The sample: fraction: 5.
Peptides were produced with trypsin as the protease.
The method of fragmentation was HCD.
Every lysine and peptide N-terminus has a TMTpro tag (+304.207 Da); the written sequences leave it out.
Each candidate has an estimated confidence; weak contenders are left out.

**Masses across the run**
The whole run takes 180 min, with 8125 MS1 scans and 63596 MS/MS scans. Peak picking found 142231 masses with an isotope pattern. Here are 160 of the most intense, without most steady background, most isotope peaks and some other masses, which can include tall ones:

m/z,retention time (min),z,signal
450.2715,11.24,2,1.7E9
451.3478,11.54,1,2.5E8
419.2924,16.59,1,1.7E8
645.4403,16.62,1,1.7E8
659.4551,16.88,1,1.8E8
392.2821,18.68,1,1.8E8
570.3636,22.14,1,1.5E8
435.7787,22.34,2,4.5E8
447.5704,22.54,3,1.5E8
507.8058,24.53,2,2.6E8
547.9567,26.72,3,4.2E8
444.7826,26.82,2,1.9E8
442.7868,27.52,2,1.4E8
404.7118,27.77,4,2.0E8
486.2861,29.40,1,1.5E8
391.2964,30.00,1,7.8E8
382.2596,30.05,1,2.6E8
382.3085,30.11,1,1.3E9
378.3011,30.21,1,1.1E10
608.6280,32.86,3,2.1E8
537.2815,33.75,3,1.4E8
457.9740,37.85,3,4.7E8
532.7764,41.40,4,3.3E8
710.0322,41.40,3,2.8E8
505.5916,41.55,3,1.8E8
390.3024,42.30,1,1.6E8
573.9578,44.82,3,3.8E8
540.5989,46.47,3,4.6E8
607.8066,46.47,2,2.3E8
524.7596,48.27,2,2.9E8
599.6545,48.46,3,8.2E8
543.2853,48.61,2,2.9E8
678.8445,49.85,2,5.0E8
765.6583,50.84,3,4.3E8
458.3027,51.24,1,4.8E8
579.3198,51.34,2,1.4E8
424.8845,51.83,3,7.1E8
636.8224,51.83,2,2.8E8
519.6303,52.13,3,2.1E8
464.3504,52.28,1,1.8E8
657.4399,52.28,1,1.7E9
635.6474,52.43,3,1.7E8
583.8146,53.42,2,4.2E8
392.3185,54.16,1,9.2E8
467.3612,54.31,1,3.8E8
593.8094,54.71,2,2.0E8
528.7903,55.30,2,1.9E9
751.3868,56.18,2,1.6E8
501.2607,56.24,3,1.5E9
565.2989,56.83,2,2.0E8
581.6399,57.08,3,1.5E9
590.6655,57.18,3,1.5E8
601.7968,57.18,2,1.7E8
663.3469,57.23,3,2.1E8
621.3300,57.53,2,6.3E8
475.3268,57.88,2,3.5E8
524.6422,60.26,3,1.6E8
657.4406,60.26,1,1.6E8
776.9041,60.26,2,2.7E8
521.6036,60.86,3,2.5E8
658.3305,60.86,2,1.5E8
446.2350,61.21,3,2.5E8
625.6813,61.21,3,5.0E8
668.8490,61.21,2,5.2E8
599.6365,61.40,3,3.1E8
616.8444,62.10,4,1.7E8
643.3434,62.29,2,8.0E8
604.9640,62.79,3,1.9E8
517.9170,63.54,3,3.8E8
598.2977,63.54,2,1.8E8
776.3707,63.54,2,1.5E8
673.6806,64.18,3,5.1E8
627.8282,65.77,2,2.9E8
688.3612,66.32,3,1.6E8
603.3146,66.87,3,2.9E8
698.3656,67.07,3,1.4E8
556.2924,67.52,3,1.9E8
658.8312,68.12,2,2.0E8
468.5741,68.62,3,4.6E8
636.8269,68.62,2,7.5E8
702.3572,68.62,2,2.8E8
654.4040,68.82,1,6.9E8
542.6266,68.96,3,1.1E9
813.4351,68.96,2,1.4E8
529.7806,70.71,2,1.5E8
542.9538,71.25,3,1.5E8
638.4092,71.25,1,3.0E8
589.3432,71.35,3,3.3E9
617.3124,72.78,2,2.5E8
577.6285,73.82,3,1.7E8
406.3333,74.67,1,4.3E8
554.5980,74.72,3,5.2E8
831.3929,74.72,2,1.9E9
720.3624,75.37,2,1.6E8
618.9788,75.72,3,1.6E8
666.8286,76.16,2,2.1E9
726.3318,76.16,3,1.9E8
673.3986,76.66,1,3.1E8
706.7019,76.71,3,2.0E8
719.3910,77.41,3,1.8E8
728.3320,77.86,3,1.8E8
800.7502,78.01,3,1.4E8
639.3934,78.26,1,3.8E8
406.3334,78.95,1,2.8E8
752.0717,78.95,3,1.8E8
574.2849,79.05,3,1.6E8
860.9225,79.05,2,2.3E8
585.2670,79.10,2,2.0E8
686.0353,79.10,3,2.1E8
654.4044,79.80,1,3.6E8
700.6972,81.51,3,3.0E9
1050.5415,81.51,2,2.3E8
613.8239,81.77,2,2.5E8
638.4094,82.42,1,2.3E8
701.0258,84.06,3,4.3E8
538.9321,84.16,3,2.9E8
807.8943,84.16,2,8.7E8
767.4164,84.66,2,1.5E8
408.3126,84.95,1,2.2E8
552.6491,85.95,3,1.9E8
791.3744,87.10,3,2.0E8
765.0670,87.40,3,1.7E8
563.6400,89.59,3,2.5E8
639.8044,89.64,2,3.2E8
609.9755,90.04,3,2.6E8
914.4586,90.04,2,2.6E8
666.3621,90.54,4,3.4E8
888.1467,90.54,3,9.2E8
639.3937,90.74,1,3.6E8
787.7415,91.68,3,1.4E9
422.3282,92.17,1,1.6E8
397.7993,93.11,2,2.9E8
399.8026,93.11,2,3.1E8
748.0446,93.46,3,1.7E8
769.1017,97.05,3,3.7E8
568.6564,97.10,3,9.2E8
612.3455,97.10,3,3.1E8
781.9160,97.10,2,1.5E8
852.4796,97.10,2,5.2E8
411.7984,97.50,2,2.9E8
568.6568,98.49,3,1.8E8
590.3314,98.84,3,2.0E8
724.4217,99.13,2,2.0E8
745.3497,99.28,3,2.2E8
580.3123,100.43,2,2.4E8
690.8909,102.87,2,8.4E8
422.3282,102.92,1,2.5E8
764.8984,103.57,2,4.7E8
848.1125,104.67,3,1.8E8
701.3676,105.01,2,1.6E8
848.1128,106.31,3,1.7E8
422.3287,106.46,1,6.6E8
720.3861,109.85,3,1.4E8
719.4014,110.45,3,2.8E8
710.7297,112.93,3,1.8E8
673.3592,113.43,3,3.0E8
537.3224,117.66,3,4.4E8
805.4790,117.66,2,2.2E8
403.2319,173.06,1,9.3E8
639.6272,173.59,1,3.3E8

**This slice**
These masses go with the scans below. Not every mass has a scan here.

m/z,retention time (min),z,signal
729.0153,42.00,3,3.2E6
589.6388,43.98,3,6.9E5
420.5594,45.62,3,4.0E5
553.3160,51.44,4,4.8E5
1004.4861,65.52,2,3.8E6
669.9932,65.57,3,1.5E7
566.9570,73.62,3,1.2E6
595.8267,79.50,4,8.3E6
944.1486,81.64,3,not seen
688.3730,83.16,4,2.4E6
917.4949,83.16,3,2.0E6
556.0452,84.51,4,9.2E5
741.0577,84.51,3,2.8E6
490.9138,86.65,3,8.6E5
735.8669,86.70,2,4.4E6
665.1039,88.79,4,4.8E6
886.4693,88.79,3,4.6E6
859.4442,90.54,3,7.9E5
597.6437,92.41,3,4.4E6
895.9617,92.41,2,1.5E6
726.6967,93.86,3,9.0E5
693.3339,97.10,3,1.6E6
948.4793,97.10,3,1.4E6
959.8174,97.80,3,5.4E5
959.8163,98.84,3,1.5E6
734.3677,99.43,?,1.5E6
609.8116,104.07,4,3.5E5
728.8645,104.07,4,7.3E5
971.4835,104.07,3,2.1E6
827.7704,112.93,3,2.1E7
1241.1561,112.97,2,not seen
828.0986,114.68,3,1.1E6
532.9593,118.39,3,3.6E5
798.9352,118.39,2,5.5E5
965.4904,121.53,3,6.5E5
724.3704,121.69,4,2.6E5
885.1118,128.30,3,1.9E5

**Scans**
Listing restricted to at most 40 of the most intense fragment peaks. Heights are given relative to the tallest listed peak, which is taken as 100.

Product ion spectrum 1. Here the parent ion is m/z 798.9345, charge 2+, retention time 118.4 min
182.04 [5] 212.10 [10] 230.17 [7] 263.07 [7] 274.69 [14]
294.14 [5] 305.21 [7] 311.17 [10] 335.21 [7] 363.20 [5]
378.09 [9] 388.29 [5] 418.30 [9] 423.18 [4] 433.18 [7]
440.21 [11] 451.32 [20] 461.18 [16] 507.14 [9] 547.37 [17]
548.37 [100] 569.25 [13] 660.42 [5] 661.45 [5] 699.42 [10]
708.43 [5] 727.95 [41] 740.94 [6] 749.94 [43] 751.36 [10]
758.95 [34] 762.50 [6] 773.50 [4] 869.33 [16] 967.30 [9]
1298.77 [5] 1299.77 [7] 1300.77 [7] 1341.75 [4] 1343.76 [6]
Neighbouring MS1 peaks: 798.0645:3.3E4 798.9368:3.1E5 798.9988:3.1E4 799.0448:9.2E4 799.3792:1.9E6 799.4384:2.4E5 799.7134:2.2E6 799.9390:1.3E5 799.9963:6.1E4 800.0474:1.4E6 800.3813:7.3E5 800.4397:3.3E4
What each peak is: none made
Sequences that fit: none found

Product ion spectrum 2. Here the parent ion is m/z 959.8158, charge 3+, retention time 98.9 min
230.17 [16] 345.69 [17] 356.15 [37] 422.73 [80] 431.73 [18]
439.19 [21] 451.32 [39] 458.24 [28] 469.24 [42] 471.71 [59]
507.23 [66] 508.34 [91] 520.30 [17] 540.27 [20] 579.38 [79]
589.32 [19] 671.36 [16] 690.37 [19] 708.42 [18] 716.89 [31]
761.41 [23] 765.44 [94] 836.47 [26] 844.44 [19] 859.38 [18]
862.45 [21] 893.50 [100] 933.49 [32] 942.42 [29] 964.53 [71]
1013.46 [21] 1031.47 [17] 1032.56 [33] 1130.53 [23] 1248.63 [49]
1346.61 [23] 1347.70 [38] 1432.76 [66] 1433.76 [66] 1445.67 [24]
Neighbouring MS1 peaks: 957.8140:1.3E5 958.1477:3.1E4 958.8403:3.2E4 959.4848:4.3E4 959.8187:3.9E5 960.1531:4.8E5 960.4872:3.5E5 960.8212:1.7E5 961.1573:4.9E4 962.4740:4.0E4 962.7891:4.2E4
What each peak is:
356.15,internal PSGN
451.32,y1
469.24,internal PSGNL
508.34,y2
520.30,b3
540.27,internal PSGNLA
579.38,y3
589.32,b4-H3PO4
690.37,b5-H3PO4
708.42,y4
716.89,y13++
761.41,b6-H3PO4
765.44,y5
836.47,y6
859.38,b6
862.45,b7-H3PO4
893.50,y7
933.49,b8-H3PO4
942.42,b7-H2O
964.53,y8
1013.46,b8-H2O
1031.47,b8
1032.56,b9-H3PO4
1130.53,b9
1248.63,b11-H3PO4
1346.61,b11
1347.70,b12-H3PO4
1432.76,y13
1433.76,y13 iso1
1445.67,b12
Sequences that fit:
* SGAS[Phospho]TATAVTDVPSGNLAGAGEAGK	0.90
* SGAST[Phospho]ATAVTDVPSGNLAGAGEAGK	0.10

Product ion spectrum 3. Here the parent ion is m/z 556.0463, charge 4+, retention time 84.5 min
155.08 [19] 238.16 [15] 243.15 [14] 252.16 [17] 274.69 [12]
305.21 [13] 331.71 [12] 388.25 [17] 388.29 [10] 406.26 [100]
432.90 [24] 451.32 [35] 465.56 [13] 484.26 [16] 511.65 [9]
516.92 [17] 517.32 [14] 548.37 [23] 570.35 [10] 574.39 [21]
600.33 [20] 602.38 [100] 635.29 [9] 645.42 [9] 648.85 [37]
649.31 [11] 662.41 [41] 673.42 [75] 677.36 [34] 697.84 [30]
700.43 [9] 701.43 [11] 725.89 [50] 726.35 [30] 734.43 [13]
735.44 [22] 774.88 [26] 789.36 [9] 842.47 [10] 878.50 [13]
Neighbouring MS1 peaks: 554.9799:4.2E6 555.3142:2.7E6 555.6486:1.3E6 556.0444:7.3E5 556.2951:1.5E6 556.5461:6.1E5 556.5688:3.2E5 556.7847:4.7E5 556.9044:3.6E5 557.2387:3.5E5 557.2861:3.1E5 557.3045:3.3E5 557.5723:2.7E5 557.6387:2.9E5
What each peak is:
155.08,internal PG
305.21,tag ion
331.71,y3++
406.26,b1
451.32,y1
465.56,y9+++
516.92,y11+++
574.39,a3
600.33,y8-H3PO4++
602.38,b3
645.42,a4
648.85,y9-H3PO4++
649.31,y8++
662.41,y3
673.42,b4
677.36,y10-H3PO4++
697.84,y9++
725.89,y11-H3PO4++
726.35,y10++
774.88,y11++
878.50,y5-H3PO4
Sequences that fit:
* TPVAPGPPSHFS[Phospho]PNK	0.95

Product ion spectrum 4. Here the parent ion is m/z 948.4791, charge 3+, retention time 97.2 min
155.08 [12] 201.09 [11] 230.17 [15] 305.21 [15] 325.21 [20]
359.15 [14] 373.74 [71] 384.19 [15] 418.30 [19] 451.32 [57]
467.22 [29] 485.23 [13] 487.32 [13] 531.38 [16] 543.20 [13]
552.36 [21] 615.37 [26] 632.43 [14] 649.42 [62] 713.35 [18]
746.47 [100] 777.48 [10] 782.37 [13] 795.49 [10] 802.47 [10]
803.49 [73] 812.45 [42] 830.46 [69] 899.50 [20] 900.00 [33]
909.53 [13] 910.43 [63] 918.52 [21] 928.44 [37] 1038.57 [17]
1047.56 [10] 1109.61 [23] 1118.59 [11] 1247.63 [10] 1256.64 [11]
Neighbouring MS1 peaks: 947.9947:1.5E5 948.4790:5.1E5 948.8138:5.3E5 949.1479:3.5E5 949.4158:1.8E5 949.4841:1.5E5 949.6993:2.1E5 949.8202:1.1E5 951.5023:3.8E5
What each peak is:
155.08,internal PG
201.09,internal AE
305.21,tag ion
325.21,y3++
373.74,y4++
384.19,internal QPGT
451.32,y1
485.23,internal PGTQT
487.32,b2-H3PO4
552.36,y2
615.37,b3-H3PO4
649.42,y3
713.35,b3
746.47,y4
782.37,b4-H2O
803.49,y5
830.46,b5-H3PO4
910.43,b5-H2O
918.52,y6
928.44,b5
1047.56,y7
1118.59,y8
1247.63,y9
Sequences that fit:
* S[Phospho]LQSQPGTQTLAEAEDGPPTK	0.95

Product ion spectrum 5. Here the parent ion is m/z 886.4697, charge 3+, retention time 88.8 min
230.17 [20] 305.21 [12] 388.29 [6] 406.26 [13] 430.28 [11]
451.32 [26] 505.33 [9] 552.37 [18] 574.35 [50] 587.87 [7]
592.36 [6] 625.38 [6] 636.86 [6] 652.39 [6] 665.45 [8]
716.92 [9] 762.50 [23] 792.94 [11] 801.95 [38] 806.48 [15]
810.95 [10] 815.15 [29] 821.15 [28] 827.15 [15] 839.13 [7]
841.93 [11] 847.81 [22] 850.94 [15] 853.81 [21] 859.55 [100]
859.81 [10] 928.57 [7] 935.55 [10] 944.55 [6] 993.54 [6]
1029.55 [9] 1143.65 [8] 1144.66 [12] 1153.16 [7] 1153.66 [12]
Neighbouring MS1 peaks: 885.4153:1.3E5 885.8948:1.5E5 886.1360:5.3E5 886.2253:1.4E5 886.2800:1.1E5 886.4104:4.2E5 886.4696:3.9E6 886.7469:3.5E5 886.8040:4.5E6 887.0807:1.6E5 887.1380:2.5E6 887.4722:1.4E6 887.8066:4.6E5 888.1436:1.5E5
What each peak is:
305.21,tag ion
406.26,b1
430.28,y5++
451.32,y1
505.33,b2
552.37,y2
574.35,b3-H3PO4
587.87,b6-H3PO4++
636.86,b6++
652.39,b7-H3PO4++
665.45,y3
716.92,b8-H3PO4++
762.50,y4
850.94,b10-H3PO4++
853.81,p-H3PO4+++
859.55,y5
928.57,y6-H3PO4
944.55,y12-H3PO4++
993.54,y12++
Sequences that fit:
* TVS[Phospho]PAKEETS[Phospho]PPLTK	0.95

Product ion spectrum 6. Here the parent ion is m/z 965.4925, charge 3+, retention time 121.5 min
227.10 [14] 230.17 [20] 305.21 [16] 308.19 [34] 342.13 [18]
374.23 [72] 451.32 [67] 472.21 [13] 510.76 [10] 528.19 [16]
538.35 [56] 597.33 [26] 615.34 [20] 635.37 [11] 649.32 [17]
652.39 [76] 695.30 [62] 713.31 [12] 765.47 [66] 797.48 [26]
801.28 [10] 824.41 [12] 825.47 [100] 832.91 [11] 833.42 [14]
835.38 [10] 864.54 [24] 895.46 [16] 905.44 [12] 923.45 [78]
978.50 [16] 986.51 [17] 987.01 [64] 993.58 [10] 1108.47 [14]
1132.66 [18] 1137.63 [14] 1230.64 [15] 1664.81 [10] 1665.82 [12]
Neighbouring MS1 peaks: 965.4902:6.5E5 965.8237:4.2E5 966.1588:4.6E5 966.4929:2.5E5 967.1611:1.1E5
What each peak is:
227.10,internal PE
305.21,tag ion
308.19,internal PLP
342.13,internal PED
374.23,y4-H2O++
451.32,y1
472.21,b1
528.19,internal PEDGE
538.35,y2
615.34,b4-H3PO4
635.37,y3-NH3
649.32,internal PPLPED
652.39,y3
695.30,b4-H2O
713.31,b4
765.47,y4
825.47,b6-H3PO4
832.91,y13++
833.42,y13++ iso1
864.54,y5
895.46,a6
905.44,b6-H2O
923.45,b6
986.51,y16++
993.58,y6
1132.66,b9-H3PO4
1137.63,y8
1230.64,b9
1664.81,y13
1665.82,y13 iso1
Sequences that fit:
* S[Phospho]PGSPLPPLPEDGEGSEVINSK	0.99

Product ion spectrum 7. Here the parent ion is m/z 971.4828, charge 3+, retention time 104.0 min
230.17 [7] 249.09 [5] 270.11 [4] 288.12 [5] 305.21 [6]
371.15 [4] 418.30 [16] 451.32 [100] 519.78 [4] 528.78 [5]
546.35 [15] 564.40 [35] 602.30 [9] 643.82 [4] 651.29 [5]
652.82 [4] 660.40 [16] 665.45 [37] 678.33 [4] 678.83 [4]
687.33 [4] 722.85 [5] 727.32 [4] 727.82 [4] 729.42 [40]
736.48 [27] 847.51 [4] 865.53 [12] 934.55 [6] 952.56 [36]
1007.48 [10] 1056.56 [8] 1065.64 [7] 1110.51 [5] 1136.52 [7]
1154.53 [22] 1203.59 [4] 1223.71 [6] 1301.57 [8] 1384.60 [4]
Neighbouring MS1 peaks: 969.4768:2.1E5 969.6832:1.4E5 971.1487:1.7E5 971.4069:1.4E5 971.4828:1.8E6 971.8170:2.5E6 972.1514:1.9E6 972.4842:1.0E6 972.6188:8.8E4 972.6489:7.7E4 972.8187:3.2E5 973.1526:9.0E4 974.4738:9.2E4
What each peak is:
249.09,internal M[Oxidation]T
270.11,internal SAE-H2O
288.12,internal SAE
305.21,tag ion
418.30,b1
451.32,y1
546.35,b2
564.40,y2
660.40,b3
665.45,y3
729.42,b4-H3PO4
736.48,y4
847.51,y5-H2O
865.53,y5
934.55,y6-H2O
952.56,y6
1007.48,b6-H2O
1056.56,b7-H3PO4
1065.64,y7
1136.52,b7-H2O
1154.53,b7
1203.59,b8-H3PO4
1223.71,y9
1301.57,b8
1384.60,b9-H2O
Sequences that fit:
* LQNS[Phospho]PTEM[Oxidation]TSAEGTISEATIK	0.99

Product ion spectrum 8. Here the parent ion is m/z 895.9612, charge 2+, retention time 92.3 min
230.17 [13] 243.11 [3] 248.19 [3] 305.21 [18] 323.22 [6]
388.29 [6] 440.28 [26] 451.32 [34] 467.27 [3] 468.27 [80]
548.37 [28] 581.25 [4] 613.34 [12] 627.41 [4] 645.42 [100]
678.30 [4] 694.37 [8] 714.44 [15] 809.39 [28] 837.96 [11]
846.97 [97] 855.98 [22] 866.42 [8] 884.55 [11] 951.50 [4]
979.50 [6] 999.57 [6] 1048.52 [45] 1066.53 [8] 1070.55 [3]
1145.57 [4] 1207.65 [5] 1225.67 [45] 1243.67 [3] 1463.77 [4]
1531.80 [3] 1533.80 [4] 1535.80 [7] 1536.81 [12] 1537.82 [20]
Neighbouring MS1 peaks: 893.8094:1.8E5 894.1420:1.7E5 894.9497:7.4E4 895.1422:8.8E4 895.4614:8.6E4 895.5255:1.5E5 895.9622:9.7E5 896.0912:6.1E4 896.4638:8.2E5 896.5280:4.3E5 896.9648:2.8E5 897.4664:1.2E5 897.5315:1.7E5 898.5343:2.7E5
What each peak is:
305.21,tag ion
440.28,a1
451.32,y1
468.27,b1
548.37,y2
613.34,y9-H3PO4++
627.41,y3-H2O
645.42,y3
694.37,b3
714.44,y4-H3PO4
809.39,b4
846.97,p-H3PO4++
866.42,b5
884.55,y6-H3PO4
951.50,a6
979.50,b6
999.57,y7-H3PO4
1048.52,b7-H3PO4
1145.57,b8-H3PO4
1225.67,y9-H3PO4
Sequences that fit:
* YPEDGLS[Phospho]PPK	0.99

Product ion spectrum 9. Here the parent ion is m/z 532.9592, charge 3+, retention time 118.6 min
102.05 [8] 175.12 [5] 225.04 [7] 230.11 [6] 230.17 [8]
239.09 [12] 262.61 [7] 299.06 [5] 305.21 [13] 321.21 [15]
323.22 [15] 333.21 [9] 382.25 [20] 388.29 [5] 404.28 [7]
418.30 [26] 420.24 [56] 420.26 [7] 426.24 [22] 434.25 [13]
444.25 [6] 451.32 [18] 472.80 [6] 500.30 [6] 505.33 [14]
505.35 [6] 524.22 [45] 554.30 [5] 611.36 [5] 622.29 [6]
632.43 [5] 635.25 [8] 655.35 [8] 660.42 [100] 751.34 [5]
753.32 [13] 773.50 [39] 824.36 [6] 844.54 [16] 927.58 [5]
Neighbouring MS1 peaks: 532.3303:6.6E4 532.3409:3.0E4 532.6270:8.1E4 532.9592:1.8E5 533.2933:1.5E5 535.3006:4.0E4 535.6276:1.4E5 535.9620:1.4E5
What each peak is:
102.05,y1-H3PO4
230.11,internal TQ
262.61,y4++
305.21,tag ion
418.30,b1
420.24,y8-H3PO4++
426.24,y4-H3PO4
500.30,p-H3PO4+++
524.22,y4
554.30,y5-H3PO4
632.43,a3
635.25,y5-NH3
655.35,y6-H3PO4
660.42,b3
753.32,y6
773.50,b4
824.36,y7
844.54,b5
927.58,b6-H2O
Sequences that fit:
* LLELATQPART[Phospho]	0.98

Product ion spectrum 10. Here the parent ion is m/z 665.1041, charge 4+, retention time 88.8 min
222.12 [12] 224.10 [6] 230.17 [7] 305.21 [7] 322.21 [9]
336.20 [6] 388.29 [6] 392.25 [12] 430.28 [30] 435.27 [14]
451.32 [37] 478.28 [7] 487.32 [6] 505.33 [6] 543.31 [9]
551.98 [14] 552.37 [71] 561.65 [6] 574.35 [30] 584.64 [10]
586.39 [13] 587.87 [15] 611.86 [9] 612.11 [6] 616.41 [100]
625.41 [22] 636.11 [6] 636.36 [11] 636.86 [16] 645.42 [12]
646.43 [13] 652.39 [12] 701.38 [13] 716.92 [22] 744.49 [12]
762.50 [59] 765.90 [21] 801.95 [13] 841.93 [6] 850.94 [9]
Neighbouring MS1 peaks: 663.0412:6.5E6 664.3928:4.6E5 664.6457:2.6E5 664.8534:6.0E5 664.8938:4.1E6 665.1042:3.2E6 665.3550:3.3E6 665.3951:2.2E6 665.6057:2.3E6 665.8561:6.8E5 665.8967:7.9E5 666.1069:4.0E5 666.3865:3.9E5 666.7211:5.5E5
The same neutral mass as scan 5, at another charge and at about the same time. The peaks in common include that scan's b2, b6++, y1, y2, y4 and y5++.
What each peak is:
305.21,tag ion
430.28,y5++
451.32,y1
487.32,b2-H2O
505.33,b2
552.37,y2
574.35,b3-H3PO4
587.87,b6-H3PO4++
636.86,b6++
652.39,b7-H3PO4++
701.38,b7++
716.92,b8-H3PO4++
744.49,y4-H2O
762.50,y4
765.90,b8++
850.94,b10-H3PO4++
Sequences that fit:
* TVS[Phospho]PAKEETS[Phospho]PPLTK	0.85
* TVS[Phospho]PAKEET[Phospho]SPPLTK	0.10

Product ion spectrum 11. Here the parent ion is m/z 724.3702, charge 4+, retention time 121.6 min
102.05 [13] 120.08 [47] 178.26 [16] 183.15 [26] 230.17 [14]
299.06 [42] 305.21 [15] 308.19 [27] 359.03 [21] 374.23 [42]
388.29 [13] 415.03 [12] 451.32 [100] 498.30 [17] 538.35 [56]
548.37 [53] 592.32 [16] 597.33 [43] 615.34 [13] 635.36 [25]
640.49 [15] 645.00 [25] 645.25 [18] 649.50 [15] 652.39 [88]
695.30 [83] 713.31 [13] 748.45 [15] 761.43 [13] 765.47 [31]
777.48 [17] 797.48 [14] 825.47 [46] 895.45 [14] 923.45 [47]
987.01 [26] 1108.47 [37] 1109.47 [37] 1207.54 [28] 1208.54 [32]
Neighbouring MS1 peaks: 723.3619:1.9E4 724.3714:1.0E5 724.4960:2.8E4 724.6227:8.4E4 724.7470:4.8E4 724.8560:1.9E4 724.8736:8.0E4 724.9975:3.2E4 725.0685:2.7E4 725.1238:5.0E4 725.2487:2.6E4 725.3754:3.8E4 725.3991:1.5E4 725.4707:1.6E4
The same neutral mass as scan 6, at another charge and at about the same time. Shared peaks include scan 6's b4, b6, y1, y2, y3 and y4.
What each peak is:
102.05,imm E
305.21,tag ion
308.19,internal PLP
374.23,y4-H2O++
451.32,y1
538.35,y2
615.34,b4-H3PO4
635.36,y3-NH3
652.39,y3
695.30,b4-H2O
713.31,b4
748.45,y4-NH3
765.47,y4
825.47,b6-H3PO4
895.45,a6
923.45,b6
Sequences that fit:
* S[Phospho]PGSPLPPLPEDGEGSEVINSK	0.90

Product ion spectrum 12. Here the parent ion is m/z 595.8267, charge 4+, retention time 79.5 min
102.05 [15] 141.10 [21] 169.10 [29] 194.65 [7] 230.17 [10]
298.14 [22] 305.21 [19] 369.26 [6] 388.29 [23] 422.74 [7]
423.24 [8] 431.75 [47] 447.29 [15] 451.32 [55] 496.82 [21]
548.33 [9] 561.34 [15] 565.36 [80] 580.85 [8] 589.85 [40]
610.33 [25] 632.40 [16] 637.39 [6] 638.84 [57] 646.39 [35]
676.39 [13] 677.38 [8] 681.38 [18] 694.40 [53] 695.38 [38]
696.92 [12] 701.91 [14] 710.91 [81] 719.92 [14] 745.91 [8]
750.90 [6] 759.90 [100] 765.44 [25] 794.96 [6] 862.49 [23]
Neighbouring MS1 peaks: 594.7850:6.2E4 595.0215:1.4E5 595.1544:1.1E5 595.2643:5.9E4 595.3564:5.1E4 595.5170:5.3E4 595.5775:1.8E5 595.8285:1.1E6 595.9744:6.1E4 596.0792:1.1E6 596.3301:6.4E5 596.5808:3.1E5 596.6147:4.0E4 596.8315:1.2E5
What each peak is:
102.05,imm E
141.10,internal PA-CO
169.10,internal PA
298.14,internal EPA
305.21,tag ion
369.26,b1++
422.74,y5-H2O++
423.24,y5-NH3++
431.75,y5++
447.29,b3-H3PO4++
451.32,y1
496.82,b4-H3PO4++
548.33,y2-NH3
561.34,b5-H3PO4++
565.36,y2
589.85,b6-H3PO4++
610.33,b5++
638.84,b6++
646.39,b7-H3PO4++
676.39,y3-H2O
677.38,y3-NH3
694.40,y3
695.38,b7++
710.91,b8-H3PO4++
750.90,b8-H2O++
759.90,b8++
765.44,y4
794.96,b10-H3PO4++
862.49,y5
Sequences that fit:
* KSS[Phospho]VEGLEPAENK	0.65
* KS[Phospho]SVEGLEPAENK	0.30

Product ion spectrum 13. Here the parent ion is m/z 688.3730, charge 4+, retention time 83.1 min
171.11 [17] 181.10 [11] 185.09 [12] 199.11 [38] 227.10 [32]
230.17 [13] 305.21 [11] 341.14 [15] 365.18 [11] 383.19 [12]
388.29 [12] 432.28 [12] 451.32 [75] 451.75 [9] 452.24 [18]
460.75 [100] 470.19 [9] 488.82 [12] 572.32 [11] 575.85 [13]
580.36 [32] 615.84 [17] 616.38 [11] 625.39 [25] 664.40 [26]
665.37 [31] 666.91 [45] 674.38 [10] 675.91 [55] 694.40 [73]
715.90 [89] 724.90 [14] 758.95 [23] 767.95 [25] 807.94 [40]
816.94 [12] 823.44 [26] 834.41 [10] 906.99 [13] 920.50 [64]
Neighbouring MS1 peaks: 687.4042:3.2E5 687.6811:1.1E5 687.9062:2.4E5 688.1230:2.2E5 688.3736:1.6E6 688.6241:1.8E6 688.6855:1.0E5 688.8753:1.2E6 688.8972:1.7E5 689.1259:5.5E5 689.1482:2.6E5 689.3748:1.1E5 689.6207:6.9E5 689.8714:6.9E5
What each peak is:
171.11,internal TP-CO
181.10,internal TP-H2O
185.09,internal PS
199.11,internal TP
227.10,internal PE
305.21,tag ion
341.14,internal PEN
383.19,internal TPSP
432.28,b3-H3PO4++
451.32,y1
451.75,y5-H2O++
452.24,y5-NH3++
460.75,y5++
470.19,internal PENE
488.82,b4-H3PO4++
572.32,b5-H2O++
575.85,b6-H3PO4++
580.36,y2
615.84,b6-H2O++
625.39,b7-H3PO4++
665.37,b7-H2O++
674.38,b7++
675.91,b8-H3PO4++
694.40,y3
715.90,b8-H2O++
724.90,b8++
767.95,b10-H3PO4++
807.94,b10-H2O++
816.94,b10++
823.44,y4
906.99,b12-H2O++
920.50,y5
Sequences that fit:
* KGS[Phospho]LSSVTPSPTPENEK	0.95

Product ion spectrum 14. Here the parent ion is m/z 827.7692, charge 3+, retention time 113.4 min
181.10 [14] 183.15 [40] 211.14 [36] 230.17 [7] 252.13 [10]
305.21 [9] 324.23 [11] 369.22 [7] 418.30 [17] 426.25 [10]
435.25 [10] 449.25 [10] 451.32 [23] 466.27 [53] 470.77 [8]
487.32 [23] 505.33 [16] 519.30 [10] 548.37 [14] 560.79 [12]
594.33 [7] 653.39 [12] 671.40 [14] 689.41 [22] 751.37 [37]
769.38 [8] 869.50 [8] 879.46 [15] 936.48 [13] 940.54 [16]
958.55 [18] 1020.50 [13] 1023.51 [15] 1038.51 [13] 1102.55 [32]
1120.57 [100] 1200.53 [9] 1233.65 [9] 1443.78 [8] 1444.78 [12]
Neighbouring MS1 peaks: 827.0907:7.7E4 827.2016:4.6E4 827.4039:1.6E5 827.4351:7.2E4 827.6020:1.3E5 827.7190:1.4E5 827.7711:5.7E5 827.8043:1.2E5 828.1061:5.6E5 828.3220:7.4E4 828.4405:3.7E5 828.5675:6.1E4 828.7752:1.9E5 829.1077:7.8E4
What each peak is:
183.15,internal PI-CO
211.14,internal PI
305.21,tag ion
324.23,internal PIL
369.22,y3
418.30,b1
449.25,y4-NH3
466.27,y4
487.32,b2-H2O
505.33,b2
560.79,y11++
594.33,y5
671.40,b4-H3PO4
751.37,b4-H2O
769.38,b4
869.50,b6-H3PO4
879.46,y8
936.48,y9
940.54,b7-H3PO4
1020.50,b7-H2O
1023.51,y10
1038.51,b7
1102.55,y11-H2O
1120.57,y11
1233.65,y12
1443.78,y14
1444.78,y14 iso1
Sequences that fit:
* LSPS[Phospho]PTAPILPSGPSTQPPPR	0.60
* LS[Phospho]PSPTAPILPSGPSTQPPPR	0.35

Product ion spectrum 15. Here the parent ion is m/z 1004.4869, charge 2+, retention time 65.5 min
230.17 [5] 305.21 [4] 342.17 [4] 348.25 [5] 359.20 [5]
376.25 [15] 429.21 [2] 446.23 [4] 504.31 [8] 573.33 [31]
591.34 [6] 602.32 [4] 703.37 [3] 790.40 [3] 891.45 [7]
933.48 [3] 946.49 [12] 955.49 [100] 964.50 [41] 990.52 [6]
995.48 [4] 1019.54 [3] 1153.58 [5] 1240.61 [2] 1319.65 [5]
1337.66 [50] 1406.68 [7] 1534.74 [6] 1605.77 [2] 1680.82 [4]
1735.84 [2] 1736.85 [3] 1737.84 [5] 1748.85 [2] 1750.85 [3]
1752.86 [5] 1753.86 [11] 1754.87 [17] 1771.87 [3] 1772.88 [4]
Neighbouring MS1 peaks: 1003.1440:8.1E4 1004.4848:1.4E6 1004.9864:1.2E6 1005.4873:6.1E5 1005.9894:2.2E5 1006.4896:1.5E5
What each peak is:
305.21,tag ion
342.17,y3-NH3
348.25,a1
359.20,y3
376.25,b1
429.21,y4-NH3
446.23,y4
504.31,b2
573.33,b3-H3PO4
602.32,y6
703.37,y7
790.40,y8
891.45,y9
955.49,p-H3PO4++
990.52,y10
995.48,p-H2O++
1019.54,b7-H3PO4
1153.58,y11
1240.61,y12
1319.65,y13-H2O
1337.66,y13
1406.68,y14-H3PO4
1534.74,y15-H3PO4
Sequences that fit:
* AQS[Phospho]PSYVTSTGVSPSR	0.98

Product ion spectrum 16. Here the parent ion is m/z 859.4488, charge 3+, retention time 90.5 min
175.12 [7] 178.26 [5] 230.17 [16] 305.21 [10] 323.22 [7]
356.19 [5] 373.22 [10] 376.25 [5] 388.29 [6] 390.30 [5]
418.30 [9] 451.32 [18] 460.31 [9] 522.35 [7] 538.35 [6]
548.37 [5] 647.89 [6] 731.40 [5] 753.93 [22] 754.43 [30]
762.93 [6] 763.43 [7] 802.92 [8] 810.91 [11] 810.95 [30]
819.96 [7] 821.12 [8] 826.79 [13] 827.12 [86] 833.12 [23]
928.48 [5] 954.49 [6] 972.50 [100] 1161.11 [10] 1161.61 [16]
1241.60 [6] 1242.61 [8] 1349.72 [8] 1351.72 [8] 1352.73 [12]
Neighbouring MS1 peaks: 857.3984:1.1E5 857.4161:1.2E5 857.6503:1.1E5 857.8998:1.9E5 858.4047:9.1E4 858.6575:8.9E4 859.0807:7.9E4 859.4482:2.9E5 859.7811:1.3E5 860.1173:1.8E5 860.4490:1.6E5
What each peak is:
175.12,y1
305.21,tag ion
356.19,y3-NH3
373.22,y3
390.30,a1
418.30,b1
460.31,b3-H3PO4++
647.89,b8-H3PO4++
731.40,y7
753.93,b10-H3PO4++
754.43,b10-H3PO4++ iso1
802.92,b10++
826.79,p-H3PO4+++
954.49,y10-H2O
972.50,y10
1241.60,y13
1242.61,y13 iso1
Sequences that fit:
* LKS[Phospho]GGGFGPDPGSGTTVPTR	0.90

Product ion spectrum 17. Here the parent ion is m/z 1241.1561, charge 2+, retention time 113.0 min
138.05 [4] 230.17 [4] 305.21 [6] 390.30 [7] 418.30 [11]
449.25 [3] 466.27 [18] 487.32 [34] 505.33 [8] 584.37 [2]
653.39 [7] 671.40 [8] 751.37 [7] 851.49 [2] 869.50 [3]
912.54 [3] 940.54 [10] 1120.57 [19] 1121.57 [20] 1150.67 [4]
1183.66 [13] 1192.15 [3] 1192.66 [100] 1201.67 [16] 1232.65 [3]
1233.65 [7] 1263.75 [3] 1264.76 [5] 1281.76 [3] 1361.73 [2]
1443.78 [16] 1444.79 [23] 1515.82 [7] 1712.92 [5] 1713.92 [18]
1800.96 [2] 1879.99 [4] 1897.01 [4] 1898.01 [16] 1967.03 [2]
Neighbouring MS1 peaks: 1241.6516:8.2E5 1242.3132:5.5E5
What each peak is:
305.21,tag ion
390.30,a1
418.30,b1
449.25,y4-NH3
466.27,y4
487.32,b2-H3PO4
584.37,b3-H3PO4
671.40,b4-H3PO4
751.37,b4-H2O
869.50,b6-H3PO4
940.54,b7-H3PO4
1120.57,y11
1121.57,y11 iso1
1150.67,b9-H3PO4
1192.15,p-H3PO4++
1232.65,p-NH3++
1233.65,y12
1263.75,b10-H3PO4
1264.76,b10-H3PO4 iso1
1361.73,b10
1443.78,y14
1444.79,y14 iso1
1712.92,y17
1879.99,y19-NH3
1897.01,y19
Sequences that fit:
* LS[Phospho]PSPTAPILPSGPSTQPPPR	0.85
* LSPS[Phospho]PTAPILPSGPSTQPPPR	0.05

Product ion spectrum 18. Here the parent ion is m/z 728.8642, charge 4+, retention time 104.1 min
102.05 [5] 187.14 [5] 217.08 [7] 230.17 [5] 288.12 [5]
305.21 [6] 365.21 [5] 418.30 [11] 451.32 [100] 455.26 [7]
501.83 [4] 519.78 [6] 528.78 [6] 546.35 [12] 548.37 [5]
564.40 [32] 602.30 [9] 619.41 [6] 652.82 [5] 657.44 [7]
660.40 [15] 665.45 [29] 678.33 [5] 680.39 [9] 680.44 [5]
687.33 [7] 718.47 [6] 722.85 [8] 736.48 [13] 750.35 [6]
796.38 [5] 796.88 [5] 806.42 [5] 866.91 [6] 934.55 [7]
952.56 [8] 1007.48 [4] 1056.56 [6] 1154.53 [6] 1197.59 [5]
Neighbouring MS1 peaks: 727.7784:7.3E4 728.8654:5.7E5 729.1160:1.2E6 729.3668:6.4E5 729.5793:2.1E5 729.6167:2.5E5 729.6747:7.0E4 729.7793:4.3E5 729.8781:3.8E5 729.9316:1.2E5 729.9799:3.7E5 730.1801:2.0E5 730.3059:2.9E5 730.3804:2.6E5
The same neutral mass as scan 7, at another charge and at about the same time. Recurring here: scan 7's b2, b3, b7, y1, y2, y3, y4 and y6.
What each peak is:
102.05,imm E
217.08,internal SE
288.12,internal SAE
305.21,tag ion
418.30,b1
451.32,y1
546.35,b2
564.40,y2
660.40,b3
665.45,y3
718.47,y4-H2O
736.48,y4
934.55,y6-H2O
952.56,y6
1007.48,b6-H2O
1056.56,b7-H3PO4
1154.53,b7
Sequences that fit:
* LQNS[Phospho]PTEM[Oxidation]TSAEGTISEATIK	0.90

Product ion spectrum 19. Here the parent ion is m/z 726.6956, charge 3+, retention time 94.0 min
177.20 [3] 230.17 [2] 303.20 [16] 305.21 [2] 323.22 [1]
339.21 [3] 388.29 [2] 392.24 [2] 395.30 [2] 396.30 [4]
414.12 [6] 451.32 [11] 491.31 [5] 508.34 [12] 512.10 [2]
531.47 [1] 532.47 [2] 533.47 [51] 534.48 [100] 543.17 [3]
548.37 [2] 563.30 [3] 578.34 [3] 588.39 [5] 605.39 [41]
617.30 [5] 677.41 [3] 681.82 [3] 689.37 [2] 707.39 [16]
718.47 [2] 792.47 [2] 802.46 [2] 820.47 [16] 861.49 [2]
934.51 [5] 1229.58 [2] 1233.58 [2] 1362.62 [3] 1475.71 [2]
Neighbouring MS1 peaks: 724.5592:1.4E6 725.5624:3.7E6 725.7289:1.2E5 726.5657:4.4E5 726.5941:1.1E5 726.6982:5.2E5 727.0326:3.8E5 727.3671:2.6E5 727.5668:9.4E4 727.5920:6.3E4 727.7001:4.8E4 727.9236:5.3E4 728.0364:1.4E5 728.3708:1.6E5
What each peak is:
303.20,y3++
305.21,tag ion
392.24,b1
451.32,y1
491.31,b2
508.34,y2
512.10,internal NS[Phospho]DD
578.34,b3
605.39,y3
689.37,b4-H2O
707.39,b4
718.47,y4
792.47,a5
802.46,b5-H2O
820.47,b5
934.51,b6
1233.58,b9-H3PO4
1362.62,b10-H3PO4
1475.71,b11-H3PO4
Sequences that fit:
* SVSEINS[Phospho]DDELPGK	0.95

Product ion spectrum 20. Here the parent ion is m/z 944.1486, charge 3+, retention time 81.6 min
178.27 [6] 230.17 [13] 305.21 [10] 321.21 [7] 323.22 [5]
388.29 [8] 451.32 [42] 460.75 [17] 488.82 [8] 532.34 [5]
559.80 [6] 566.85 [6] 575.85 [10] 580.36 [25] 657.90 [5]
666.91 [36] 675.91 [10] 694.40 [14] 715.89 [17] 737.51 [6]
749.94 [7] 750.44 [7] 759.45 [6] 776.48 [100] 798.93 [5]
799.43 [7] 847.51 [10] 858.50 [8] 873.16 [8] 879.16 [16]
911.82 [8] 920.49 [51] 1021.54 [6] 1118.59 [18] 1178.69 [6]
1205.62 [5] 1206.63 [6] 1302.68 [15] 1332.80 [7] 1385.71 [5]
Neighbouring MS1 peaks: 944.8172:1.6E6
Compared with scan 13, the neutral mass is about 79.96 Da heavier. Shared peaks include that scan's y1, y2, y3, y5 and y5++.
What each peak is:
305.21,tag ion
451.32,y1
460.75,y5++
488.82,b4-H3PO4++
532.34,b5-H3PO4++
559.80,y7++
575.85,b6-H3PO4++
580.36,y2
694.40,y3
715.89,b8-H3PO4++
737.51,b1
920.49,y5
1021.54,y6
1118.59,y7
1205.62,y8
1206.63,y8 iso1
1302.68,y9
1385.71,y10-H3PO4
Sequences that fit:
* KGS[Phospho]LSSVT[Phospho]PSPTPENEK	0.85
* KGSLS[Phospho]SVT[Phospho]PSPTPENEK	0.05

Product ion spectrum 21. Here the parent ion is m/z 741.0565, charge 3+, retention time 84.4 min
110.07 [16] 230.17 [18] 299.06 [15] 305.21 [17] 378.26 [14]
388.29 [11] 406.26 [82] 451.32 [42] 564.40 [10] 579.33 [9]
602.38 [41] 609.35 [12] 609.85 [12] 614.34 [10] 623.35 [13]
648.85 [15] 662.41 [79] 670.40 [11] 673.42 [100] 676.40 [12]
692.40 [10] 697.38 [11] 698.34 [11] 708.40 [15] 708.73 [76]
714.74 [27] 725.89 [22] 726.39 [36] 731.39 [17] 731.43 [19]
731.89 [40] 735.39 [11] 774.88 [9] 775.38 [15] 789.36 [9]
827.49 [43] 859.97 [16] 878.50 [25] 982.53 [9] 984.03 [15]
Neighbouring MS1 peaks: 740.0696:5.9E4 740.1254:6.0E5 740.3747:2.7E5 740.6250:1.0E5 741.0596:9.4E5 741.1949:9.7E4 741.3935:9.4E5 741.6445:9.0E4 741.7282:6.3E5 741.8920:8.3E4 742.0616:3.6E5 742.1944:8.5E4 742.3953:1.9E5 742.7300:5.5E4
The same neutral mass as scan 3, at another charge and at about the same time. Shared peaks include scan 3's b1, b3, b4, y1, y3 and y11++.
What each peak is:
110.07,imm H
305.21,tag ion
378.26,a1
406.26,b1
451.32,y1
602.38,b3
614.34,b10-H2O++
623.35,b10++
648.85,y9-H3PO4++
662.41,y3
673.42,b4
708.40,p-H3PO4+++
725.89,y11-H3PO4++
726.39,y11-H3PO4++ iso1
731.39,b12-H3PO4++
731.43,y4-H3PO4
774.88,y11++
775.38,y11++ iso1
827.49,b6
878.50,y5-H3PO4
Sequences that fit:
* TPVAPGPPSHFS[Phospho]PNK	0.99

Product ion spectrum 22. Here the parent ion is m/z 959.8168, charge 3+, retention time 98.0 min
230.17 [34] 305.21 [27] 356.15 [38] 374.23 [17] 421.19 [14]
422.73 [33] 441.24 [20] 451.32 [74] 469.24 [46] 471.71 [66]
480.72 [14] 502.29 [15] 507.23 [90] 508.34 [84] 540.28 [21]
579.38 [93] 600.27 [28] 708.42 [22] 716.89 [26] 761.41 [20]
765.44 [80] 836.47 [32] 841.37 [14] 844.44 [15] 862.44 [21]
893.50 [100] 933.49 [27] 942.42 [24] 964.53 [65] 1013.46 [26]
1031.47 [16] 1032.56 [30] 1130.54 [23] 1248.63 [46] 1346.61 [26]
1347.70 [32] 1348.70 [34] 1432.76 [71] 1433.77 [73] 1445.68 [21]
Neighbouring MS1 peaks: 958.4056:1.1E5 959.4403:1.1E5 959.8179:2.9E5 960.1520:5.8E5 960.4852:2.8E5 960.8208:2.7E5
Same precursor as scan 2. A modification may sit on another residue here, which would move the fragments between the two sites. Recurring here: scan 2's y3, y4, y5, y6, y7, y8, y13 and y13++.
What each peak is:
305.21,tag ion
356.15,internal PSGN
451.32,y1
469.24,internal PSGNL
502.29,b3-H3PO4
508.34,y2
540.28,internal PSGNLA
579.38,y3
600.27,b3
708.42,y4
716.89,y13++
761.41,b6-H3PO4
765.44,y5
836.47,y6
841.37,b6-H2O
893.50,y7
933.49,b8-H3PO4
942.42,b7-H2O
964.53,y8
1013.46,b8-H2O
1031.47,b8
1032.56,b9-H3PO4
1130.54,b9
1248.63,b11-H3PO4
1346.61,b11
1347.70,b12-H3PO4
1348.70,b12-H3PO4 iso1
1432.76,y13
1433.77,y13 iso1
1445.68,b12
Sequences that fit:
* S[Phospho]GASTATAVTDVPSGNLAGAGEAGK	0.98

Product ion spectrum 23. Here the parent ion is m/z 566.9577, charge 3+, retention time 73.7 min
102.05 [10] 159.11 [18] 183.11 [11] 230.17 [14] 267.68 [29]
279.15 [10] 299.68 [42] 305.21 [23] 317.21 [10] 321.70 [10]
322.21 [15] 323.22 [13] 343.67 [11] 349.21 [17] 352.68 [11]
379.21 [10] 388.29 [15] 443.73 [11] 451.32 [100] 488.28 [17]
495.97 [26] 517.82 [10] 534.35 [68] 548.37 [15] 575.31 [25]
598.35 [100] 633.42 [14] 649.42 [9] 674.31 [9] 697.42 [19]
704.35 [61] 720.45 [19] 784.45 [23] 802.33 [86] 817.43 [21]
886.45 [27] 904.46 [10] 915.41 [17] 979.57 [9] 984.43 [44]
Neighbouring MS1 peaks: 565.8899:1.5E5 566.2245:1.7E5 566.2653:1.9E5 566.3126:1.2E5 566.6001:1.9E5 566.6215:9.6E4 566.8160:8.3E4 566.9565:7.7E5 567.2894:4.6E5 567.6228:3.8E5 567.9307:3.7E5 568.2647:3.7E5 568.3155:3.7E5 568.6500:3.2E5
What each peak is:
102.05,imm E
267.68,y2-CH4SO++
299.68,y2++
305.21,tag ion
317.21,y3-CH4SO++
349.21,y3++
451.32,y1
488.28,b2-H3PO4
534.35,y2-CH4SO
575.31,b3-H3PO4
598.35,y2
633.42,y3-CH4SO
697.42,y3
704.35,b4-H3PO4
720.45,y4-CH4SO
784.45,y4
802.33,b4
817.43,b5-H3PO4
904.46,b6-H3PO4
915.41,b5
984.43,b6-H2O
Sequences that fit:
* NS[Phospho]SELSVM[Oxidation]K	0.85
* NSS[Phospho]ELSVM[Oxidation]K	0.10

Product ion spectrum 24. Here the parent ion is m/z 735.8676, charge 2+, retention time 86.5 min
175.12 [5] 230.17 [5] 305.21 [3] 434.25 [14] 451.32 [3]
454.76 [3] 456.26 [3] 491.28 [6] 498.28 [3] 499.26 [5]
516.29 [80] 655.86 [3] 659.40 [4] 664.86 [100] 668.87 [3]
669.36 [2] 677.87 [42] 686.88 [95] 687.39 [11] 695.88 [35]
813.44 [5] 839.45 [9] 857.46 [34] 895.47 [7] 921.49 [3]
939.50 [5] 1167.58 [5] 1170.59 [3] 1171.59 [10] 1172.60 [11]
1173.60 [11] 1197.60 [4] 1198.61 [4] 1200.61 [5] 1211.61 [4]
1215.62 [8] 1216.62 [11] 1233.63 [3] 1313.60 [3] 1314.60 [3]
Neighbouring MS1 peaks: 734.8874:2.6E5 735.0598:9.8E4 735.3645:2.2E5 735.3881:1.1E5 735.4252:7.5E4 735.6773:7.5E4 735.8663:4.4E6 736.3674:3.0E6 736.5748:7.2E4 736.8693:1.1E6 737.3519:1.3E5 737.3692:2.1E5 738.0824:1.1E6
What each peak is:
175.12,y1
305.21,tag ion
434.25,b1
491.28,b2
498.28,y4-H2O
499.26,y4-NH3
516.29,y4
659.40,a4
686.88,p-H3PO4++
687.39,b4
857.46,b6-H3PO4
939.50,y9-H3PO4
Sequences that fit:
* EGPVTS[Phospho]PPFR	0.95
* EGPVT[Phospho]SPPFR	0.05

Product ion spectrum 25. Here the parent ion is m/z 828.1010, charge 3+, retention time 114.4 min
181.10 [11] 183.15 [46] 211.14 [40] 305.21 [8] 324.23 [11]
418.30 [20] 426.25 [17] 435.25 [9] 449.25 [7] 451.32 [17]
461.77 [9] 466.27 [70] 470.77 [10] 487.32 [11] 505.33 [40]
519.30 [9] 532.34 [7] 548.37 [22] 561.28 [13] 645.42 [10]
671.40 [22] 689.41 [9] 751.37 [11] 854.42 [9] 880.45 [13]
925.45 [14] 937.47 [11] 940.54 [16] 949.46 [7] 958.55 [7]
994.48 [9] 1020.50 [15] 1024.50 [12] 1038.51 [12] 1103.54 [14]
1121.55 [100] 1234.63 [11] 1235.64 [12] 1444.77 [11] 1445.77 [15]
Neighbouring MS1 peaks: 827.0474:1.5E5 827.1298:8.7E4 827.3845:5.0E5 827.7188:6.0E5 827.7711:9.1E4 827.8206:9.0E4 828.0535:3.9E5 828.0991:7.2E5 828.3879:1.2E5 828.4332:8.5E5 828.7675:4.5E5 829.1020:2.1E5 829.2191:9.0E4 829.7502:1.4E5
Relative to scan 17, this peptide measures about 0.98 Da heavier. Shared peaks include that scan's b1 and y4. Moved by the same mass: scan 17's y11 to 1121.55, y12 to 1234.63, y14 to 1444.77.
What each peak is:
183.15,internal PI-CO
211.14,internal PI
305.21,tag ion
324.23,internal PIL
418.30,b1
449.25,y4-NH3
466.27,y4
487.32,b2-H2O
505.33,b2
561.28,y11++
671.40,b4-H2O
689.41,b4
880.45,y8
937.47,y9
940.54,b7-H3PO4
949.46,b6-H2O
1020.50,b7-H2O
1024.50,y10
1038.51,b7
1103.54,y11-H2O
1121.55,y11
1234.63,y12
1235.64,y12 iso1
1444.77,y14
1445.77,y14 iso1
Sequences that fit:
* LSPSPT[Phospho]APILPSGPSTQ[Deamidated]PPPR	0.90

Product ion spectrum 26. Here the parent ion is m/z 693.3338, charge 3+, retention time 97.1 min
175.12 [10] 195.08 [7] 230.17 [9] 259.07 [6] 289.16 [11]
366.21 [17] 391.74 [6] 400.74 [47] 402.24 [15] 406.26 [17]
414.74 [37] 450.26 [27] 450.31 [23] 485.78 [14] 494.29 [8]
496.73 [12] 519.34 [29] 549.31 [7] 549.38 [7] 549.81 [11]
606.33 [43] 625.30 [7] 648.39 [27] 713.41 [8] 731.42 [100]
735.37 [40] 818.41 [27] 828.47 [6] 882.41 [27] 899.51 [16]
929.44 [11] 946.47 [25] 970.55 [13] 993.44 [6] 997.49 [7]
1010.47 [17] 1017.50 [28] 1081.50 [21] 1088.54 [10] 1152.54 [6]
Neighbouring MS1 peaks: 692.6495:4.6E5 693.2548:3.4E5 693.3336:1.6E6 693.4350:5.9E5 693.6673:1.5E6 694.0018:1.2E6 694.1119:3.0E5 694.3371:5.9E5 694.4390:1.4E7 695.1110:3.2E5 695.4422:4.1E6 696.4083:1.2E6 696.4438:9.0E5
What each peak is:
175.12,y1
289.16,y2
402.24,y3
406.26,b1
496.73,y8-H2O++
519.34,b2
549.31,y4
606.33,y5
625.30,y11++
648.39,b3
731.42,b4-H3PO4
735.37,y6
818.41,y7-CH4SO
828.47,b5-H3PO4
882.41,y7
899.51,b6-H3PO4
946.47,y8-CH4SO
970.55,b7-H3PO4
993.44,y8-NH3
997.49,b6
1010.47,y8
1017.50,y9-CH4SO
1081.50,y9
1088.54,y10-CH4SO
1152.54,y10
Sequences that fit:
* TLET[Phospho]PAAQM[Oxidation]EGFLNR	0.99

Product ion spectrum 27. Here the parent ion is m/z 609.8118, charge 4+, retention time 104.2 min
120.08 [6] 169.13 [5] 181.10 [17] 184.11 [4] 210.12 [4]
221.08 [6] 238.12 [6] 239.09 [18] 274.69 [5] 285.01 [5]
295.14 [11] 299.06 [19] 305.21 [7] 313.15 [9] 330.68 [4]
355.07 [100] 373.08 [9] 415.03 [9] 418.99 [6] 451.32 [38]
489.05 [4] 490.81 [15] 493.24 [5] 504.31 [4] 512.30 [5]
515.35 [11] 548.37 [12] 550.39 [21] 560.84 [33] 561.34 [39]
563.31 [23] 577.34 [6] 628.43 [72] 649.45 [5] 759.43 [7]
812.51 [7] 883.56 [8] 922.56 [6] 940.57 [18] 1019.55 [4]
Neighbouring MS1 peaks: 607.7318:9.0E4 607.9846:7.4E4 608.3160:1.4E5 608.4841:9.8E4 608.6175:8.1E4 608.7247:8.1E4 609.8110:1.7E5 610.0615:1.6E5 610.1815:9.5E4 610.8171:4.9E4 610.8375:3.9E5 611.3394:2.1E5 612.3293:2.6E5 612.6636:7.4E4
What each peak is:
120.08,imm F
305.21,tag ion
451.32,y1
550.39,y2
563.31,b3
759.43,b5
Sequences that fit:
* NSGPVSEVNTGFS[Phospho]PEVK	0.35
* NSGPVS[Phospho]EVNTGFSPEVK	0.15

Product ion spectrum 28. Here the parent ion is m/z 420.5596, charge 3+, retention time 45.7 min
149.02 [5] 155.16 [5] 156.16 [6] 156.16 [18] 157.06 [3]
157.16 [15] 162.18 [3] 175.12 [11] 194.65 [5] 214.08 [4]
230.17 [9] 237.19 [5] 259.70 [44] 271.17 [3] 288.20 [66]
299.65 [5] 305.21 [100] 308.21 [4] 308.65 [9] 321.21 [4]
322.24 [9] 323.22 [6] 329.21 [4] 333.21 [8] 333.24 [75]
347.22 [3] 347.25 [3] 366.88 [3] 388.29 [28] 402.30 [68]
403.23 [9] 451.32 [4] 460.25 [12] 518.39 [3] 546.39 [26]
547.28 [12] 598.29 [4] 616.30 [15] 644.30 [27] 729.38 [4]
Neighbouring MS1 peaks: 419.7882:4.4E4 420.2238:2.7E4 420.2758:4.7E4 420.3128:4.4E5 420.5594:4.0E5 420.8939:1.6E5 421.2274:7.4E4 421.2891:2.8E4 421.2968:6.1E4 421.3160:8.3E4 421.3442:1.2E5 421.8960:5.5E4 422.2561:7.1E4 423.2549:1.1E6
What each peak is: none made
Sequences that fit: unidentified

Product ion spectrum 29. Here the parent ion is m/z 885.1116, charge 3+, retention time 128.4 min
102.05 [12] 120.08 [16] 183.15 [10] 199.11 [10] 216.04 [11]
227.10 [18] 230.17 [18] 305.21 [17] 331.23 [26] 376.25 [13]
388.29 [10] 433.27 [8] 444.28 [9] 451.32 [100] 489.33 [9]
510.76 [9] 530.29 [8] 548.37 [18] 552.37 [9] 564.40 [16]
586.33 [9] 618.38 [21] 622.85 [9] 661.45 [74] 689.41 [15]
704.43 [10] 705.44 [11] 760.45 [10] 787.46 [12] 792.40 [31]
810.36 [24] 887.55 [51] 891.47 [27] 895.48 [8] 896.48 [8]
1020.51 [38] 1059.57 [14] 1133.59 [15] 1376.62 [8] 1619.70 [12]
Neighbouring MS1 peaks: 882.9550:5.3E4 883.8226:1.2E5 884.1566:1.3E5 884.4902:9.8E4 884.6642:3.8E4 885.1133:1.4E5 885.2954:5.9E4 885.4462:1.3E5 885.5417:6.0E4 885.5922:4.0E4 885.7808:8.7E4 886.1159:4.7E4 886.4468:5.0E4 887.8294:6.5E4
What each peak is:
102.05,imm E
120.08,imm F
199.11,internal PE-CO
216.04,imm Y(ph)
227.10,internal PE
305.21,tag ion
331.23,y3++
433.27,b1
444.28,y5++
451.32,y1
564.40,y2
661.45,y3
792.40,b4
887.55,y5
891.47,b5
1020.51,b6
1133.59,b7
1376.62,b8
1619.70,b10
Sequences that fit:
* QETEVELY[Phospho]NEFPEPIK	0.99

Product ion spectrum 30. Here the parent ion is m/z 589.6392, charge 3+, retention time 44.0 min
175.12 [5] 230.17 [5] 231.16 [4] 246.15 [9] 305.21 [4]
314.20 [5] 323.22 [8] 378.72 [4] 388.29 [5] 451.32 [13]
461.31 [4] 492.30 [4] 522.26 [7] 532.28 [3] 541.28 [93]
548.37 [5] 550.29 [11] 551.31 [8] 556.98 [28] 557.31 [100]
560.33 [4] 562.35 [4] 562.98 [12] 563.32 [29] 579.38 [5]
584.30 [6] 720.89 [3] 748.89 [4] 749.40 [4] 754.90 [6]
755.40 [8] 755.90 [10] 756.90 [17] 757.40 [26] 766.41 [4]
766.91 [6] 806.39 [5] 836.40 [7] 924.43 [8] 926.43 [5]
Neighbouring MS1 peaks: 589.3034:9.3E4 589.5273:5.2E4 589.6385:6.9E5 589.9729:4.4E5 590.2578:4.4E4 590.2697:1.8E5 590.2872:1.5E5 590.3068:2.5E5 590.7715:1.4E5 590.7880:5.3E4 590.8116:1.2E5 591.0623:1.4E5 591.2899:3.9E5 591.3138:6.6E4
What each peak is:
231.16,b1++
305.21,tag ion
314.20,b3-H3PO4++
378.72,b4-H3PO4++
451.32,y1
461.31,b1
556.98,p-H3PO4+++
562.35,y2-NH3
579.38,y2
836.40,b4-H2O
Sequences that fit:
* RPS[Phospho]EGNYQK	0.65
* RPSEGNY[Phospho]QK	0.05

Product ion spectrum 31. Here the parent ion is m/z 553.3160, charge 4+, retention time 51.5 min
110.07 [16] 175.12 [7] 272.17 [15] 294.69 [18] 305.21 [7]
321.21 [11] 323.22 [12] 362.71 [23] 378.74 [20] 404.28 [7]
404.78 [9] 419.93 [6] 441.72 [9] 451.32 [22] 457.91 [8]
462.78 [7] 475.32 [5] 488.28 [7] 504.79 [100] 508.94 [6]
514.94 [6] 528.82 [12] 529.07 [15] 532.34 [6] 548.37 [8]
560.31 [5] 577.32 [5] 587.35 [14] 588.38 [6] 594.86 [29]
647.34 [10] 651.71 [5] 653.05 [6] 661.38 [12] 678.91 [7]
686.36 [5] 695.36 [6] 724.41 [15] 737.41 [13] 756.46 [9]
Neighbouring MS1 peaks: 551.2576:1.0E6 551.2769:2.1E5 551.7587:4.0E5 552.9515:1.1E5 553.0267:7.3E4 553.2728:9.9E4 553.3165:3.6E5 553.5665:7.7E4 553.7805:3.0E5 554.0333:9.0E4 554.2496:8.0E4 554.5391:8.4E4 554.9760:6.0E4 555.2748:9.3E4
What each peak is:
110.07,imm H
294.69,y2++
305.21,tag ion
378.74,y4++
404.78,b2++
451.32,y1
462.78,y6++
528.82,p-H3PO4++++
529.07,p-H3PO4++++ iso1
588.38,y2
594.86,b6-H3PO4++
678.91,b8-H3PO4++
756.46,y4
Sequences that fit:
* AKPAET[Phospho]PAPAHK	0.80

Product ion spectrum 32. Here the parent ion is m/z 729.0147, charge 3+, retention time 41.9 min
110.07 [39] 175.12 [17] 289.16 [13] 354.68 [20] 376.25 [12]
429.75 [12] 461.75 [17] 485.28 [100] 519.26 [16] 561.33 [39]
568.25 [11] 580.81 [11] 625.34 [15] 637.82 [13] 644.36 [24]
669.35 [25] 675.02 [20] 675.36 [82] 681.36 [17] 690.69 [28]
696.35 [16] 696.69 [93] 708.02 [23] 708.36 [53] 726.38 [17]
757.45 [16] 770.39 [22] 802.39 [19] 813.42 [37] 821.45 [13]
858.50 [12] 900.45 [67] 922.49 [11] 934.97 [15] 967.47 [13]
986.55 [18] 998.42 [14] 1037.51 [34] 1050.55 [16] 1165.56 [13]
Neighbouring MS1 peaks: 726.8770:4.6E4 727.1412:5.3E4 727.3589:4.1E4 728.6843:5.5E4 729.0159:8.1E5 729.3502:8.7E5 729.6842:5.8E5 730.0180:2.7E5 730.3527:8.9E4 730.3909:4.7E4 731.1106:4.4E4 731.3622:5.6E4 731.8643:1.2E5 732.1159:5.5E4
What each peak is:
110.07,imm H
175.12,y1
289.16,y2
376.25,b1
485.28,y4
519.26,y10-H3PO4++
561.33,b4
568.25,y10++
625.34,y6-H3PO4
637.82,b10++
644.36,b5-CH4SO
696.35,p-H3PO4+++
708.36,b5
726.38,y7-H3PO4
757.45,b6-CH4SO
813.42,y8-H3PO4
821.45,b6
858.50,b7-CH4SO
900.45,y9-H3PO4
922.49,b7
986.55,b8-CH4SO
998.42,y9
1037.51,y10-H3PO4
1050.55,b8
1165.56,y11-H3PO4
Sequences that fit:
* AGAGM[Oxidation]ITQHSSTAS[Phospho]PVNR	0.98

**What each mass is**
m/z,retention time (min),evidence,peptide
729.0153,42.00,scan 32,AGAGM[Oxidation]ITQHSSTAS[Phospho]PVNR
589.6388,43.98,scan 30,RPS[Phospho]EGNYQK (uncertain)
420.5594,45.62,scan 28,unlabelled
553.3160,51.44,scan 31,AKPAET[Phospho]PAPAHK (uncertain)
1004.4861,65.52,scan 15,AQS[Phospho]PSYVTSTGVSPSR
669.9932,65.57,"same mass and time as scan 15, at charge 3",AQS[Phospho]PSYVTSTGVSPSR
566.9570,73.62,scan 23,NS[Phospho]SELSVM[Oxidation]K (site uncertain)
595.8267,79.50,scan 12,KSS[Phospho]VEGLEPAENK (site uncertain)
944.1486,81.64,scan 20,KGS[Phospho]LSSVT[Phospho]PSPTPENEK (site uncertain)
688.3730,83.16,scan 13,KGS[Phospho]LSSVTPSPTPENEK
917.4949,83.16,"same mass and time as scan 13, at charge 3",KGS[Phospho]LSSVTPSPTPENEK
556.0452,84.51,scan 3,TPVAPGPPSHFS[Phospho]PNK
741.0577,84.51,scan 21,TPVAPGPPSHFS[Phospho]PNK
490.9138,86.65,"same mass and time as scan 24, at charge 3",EGPVTS[Phospho]PPFR (site uncertain)
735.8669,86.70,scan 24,EGPVTS[Phospho]PPFR (site uncertain)
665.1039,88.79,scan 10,TVS[Phospho]PAKEETS[Phospho]PPLTK (site uncertain)
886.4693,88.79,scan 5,TVS[Phospho]PAKEETS[Phospho]PPLTK
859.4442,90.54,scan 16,LKS[Phospho]GGGFGPDPGSGTTVPTR
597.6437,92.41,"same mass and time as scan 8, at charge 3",YPEDGLS[Phospho]PPK
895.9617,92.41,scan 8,YPEDGLS[Phospho]PPK
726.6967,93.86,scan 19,SVSEINS[Phospho]DDELPGK
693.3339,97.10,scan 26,TLET[Phospho]PAAQM[Oxidation]EGFLNR
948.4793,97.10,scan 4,S[Phospho]LQSQPGTQTLAEAEDGPPTK
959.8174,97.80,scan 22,S[Phospho]GASTATAVTDVPSGNLAGAGEAGK
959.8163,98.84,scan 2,SGAS[Phospho]TATAVTDVPSGNLAGAGEAGK (site uncertain)
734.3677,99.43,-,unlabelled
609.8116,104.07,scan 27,NSGPVSEVNTGFS[Phospho]PEVK (only a guess)
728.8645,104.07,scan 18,LQNS[Phospho]PTEM[Oxidation]TSAEGTISEATIK
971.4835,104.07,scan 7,LQNS[Phospho]PTEM[Oxidation]TSAEGTISEATIK
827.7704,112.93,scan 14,LSPS[Phospho]PTAPILPSGPSTQPPPR (site uncertain)
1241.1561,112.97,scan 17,LS[Phospho]PSPTAPILPSGPSTQPPPR (site uncertain)
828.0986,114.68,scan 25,LSPSPT[Phospho]APILPSGPSTQ[Deamidated]PPPR
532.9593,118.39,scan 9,LLELATQPART[Phospho]
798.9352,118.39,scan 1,unlabelled
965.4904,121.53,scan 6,S[Phospho]PGSPLPPLPEDGEGSEVINSK
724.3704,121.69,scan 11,S[Phospho]PGSPLPPLPEDGEGSEVINSK
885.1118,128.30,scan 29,QETEVELY[Phospho]NEFPEPIK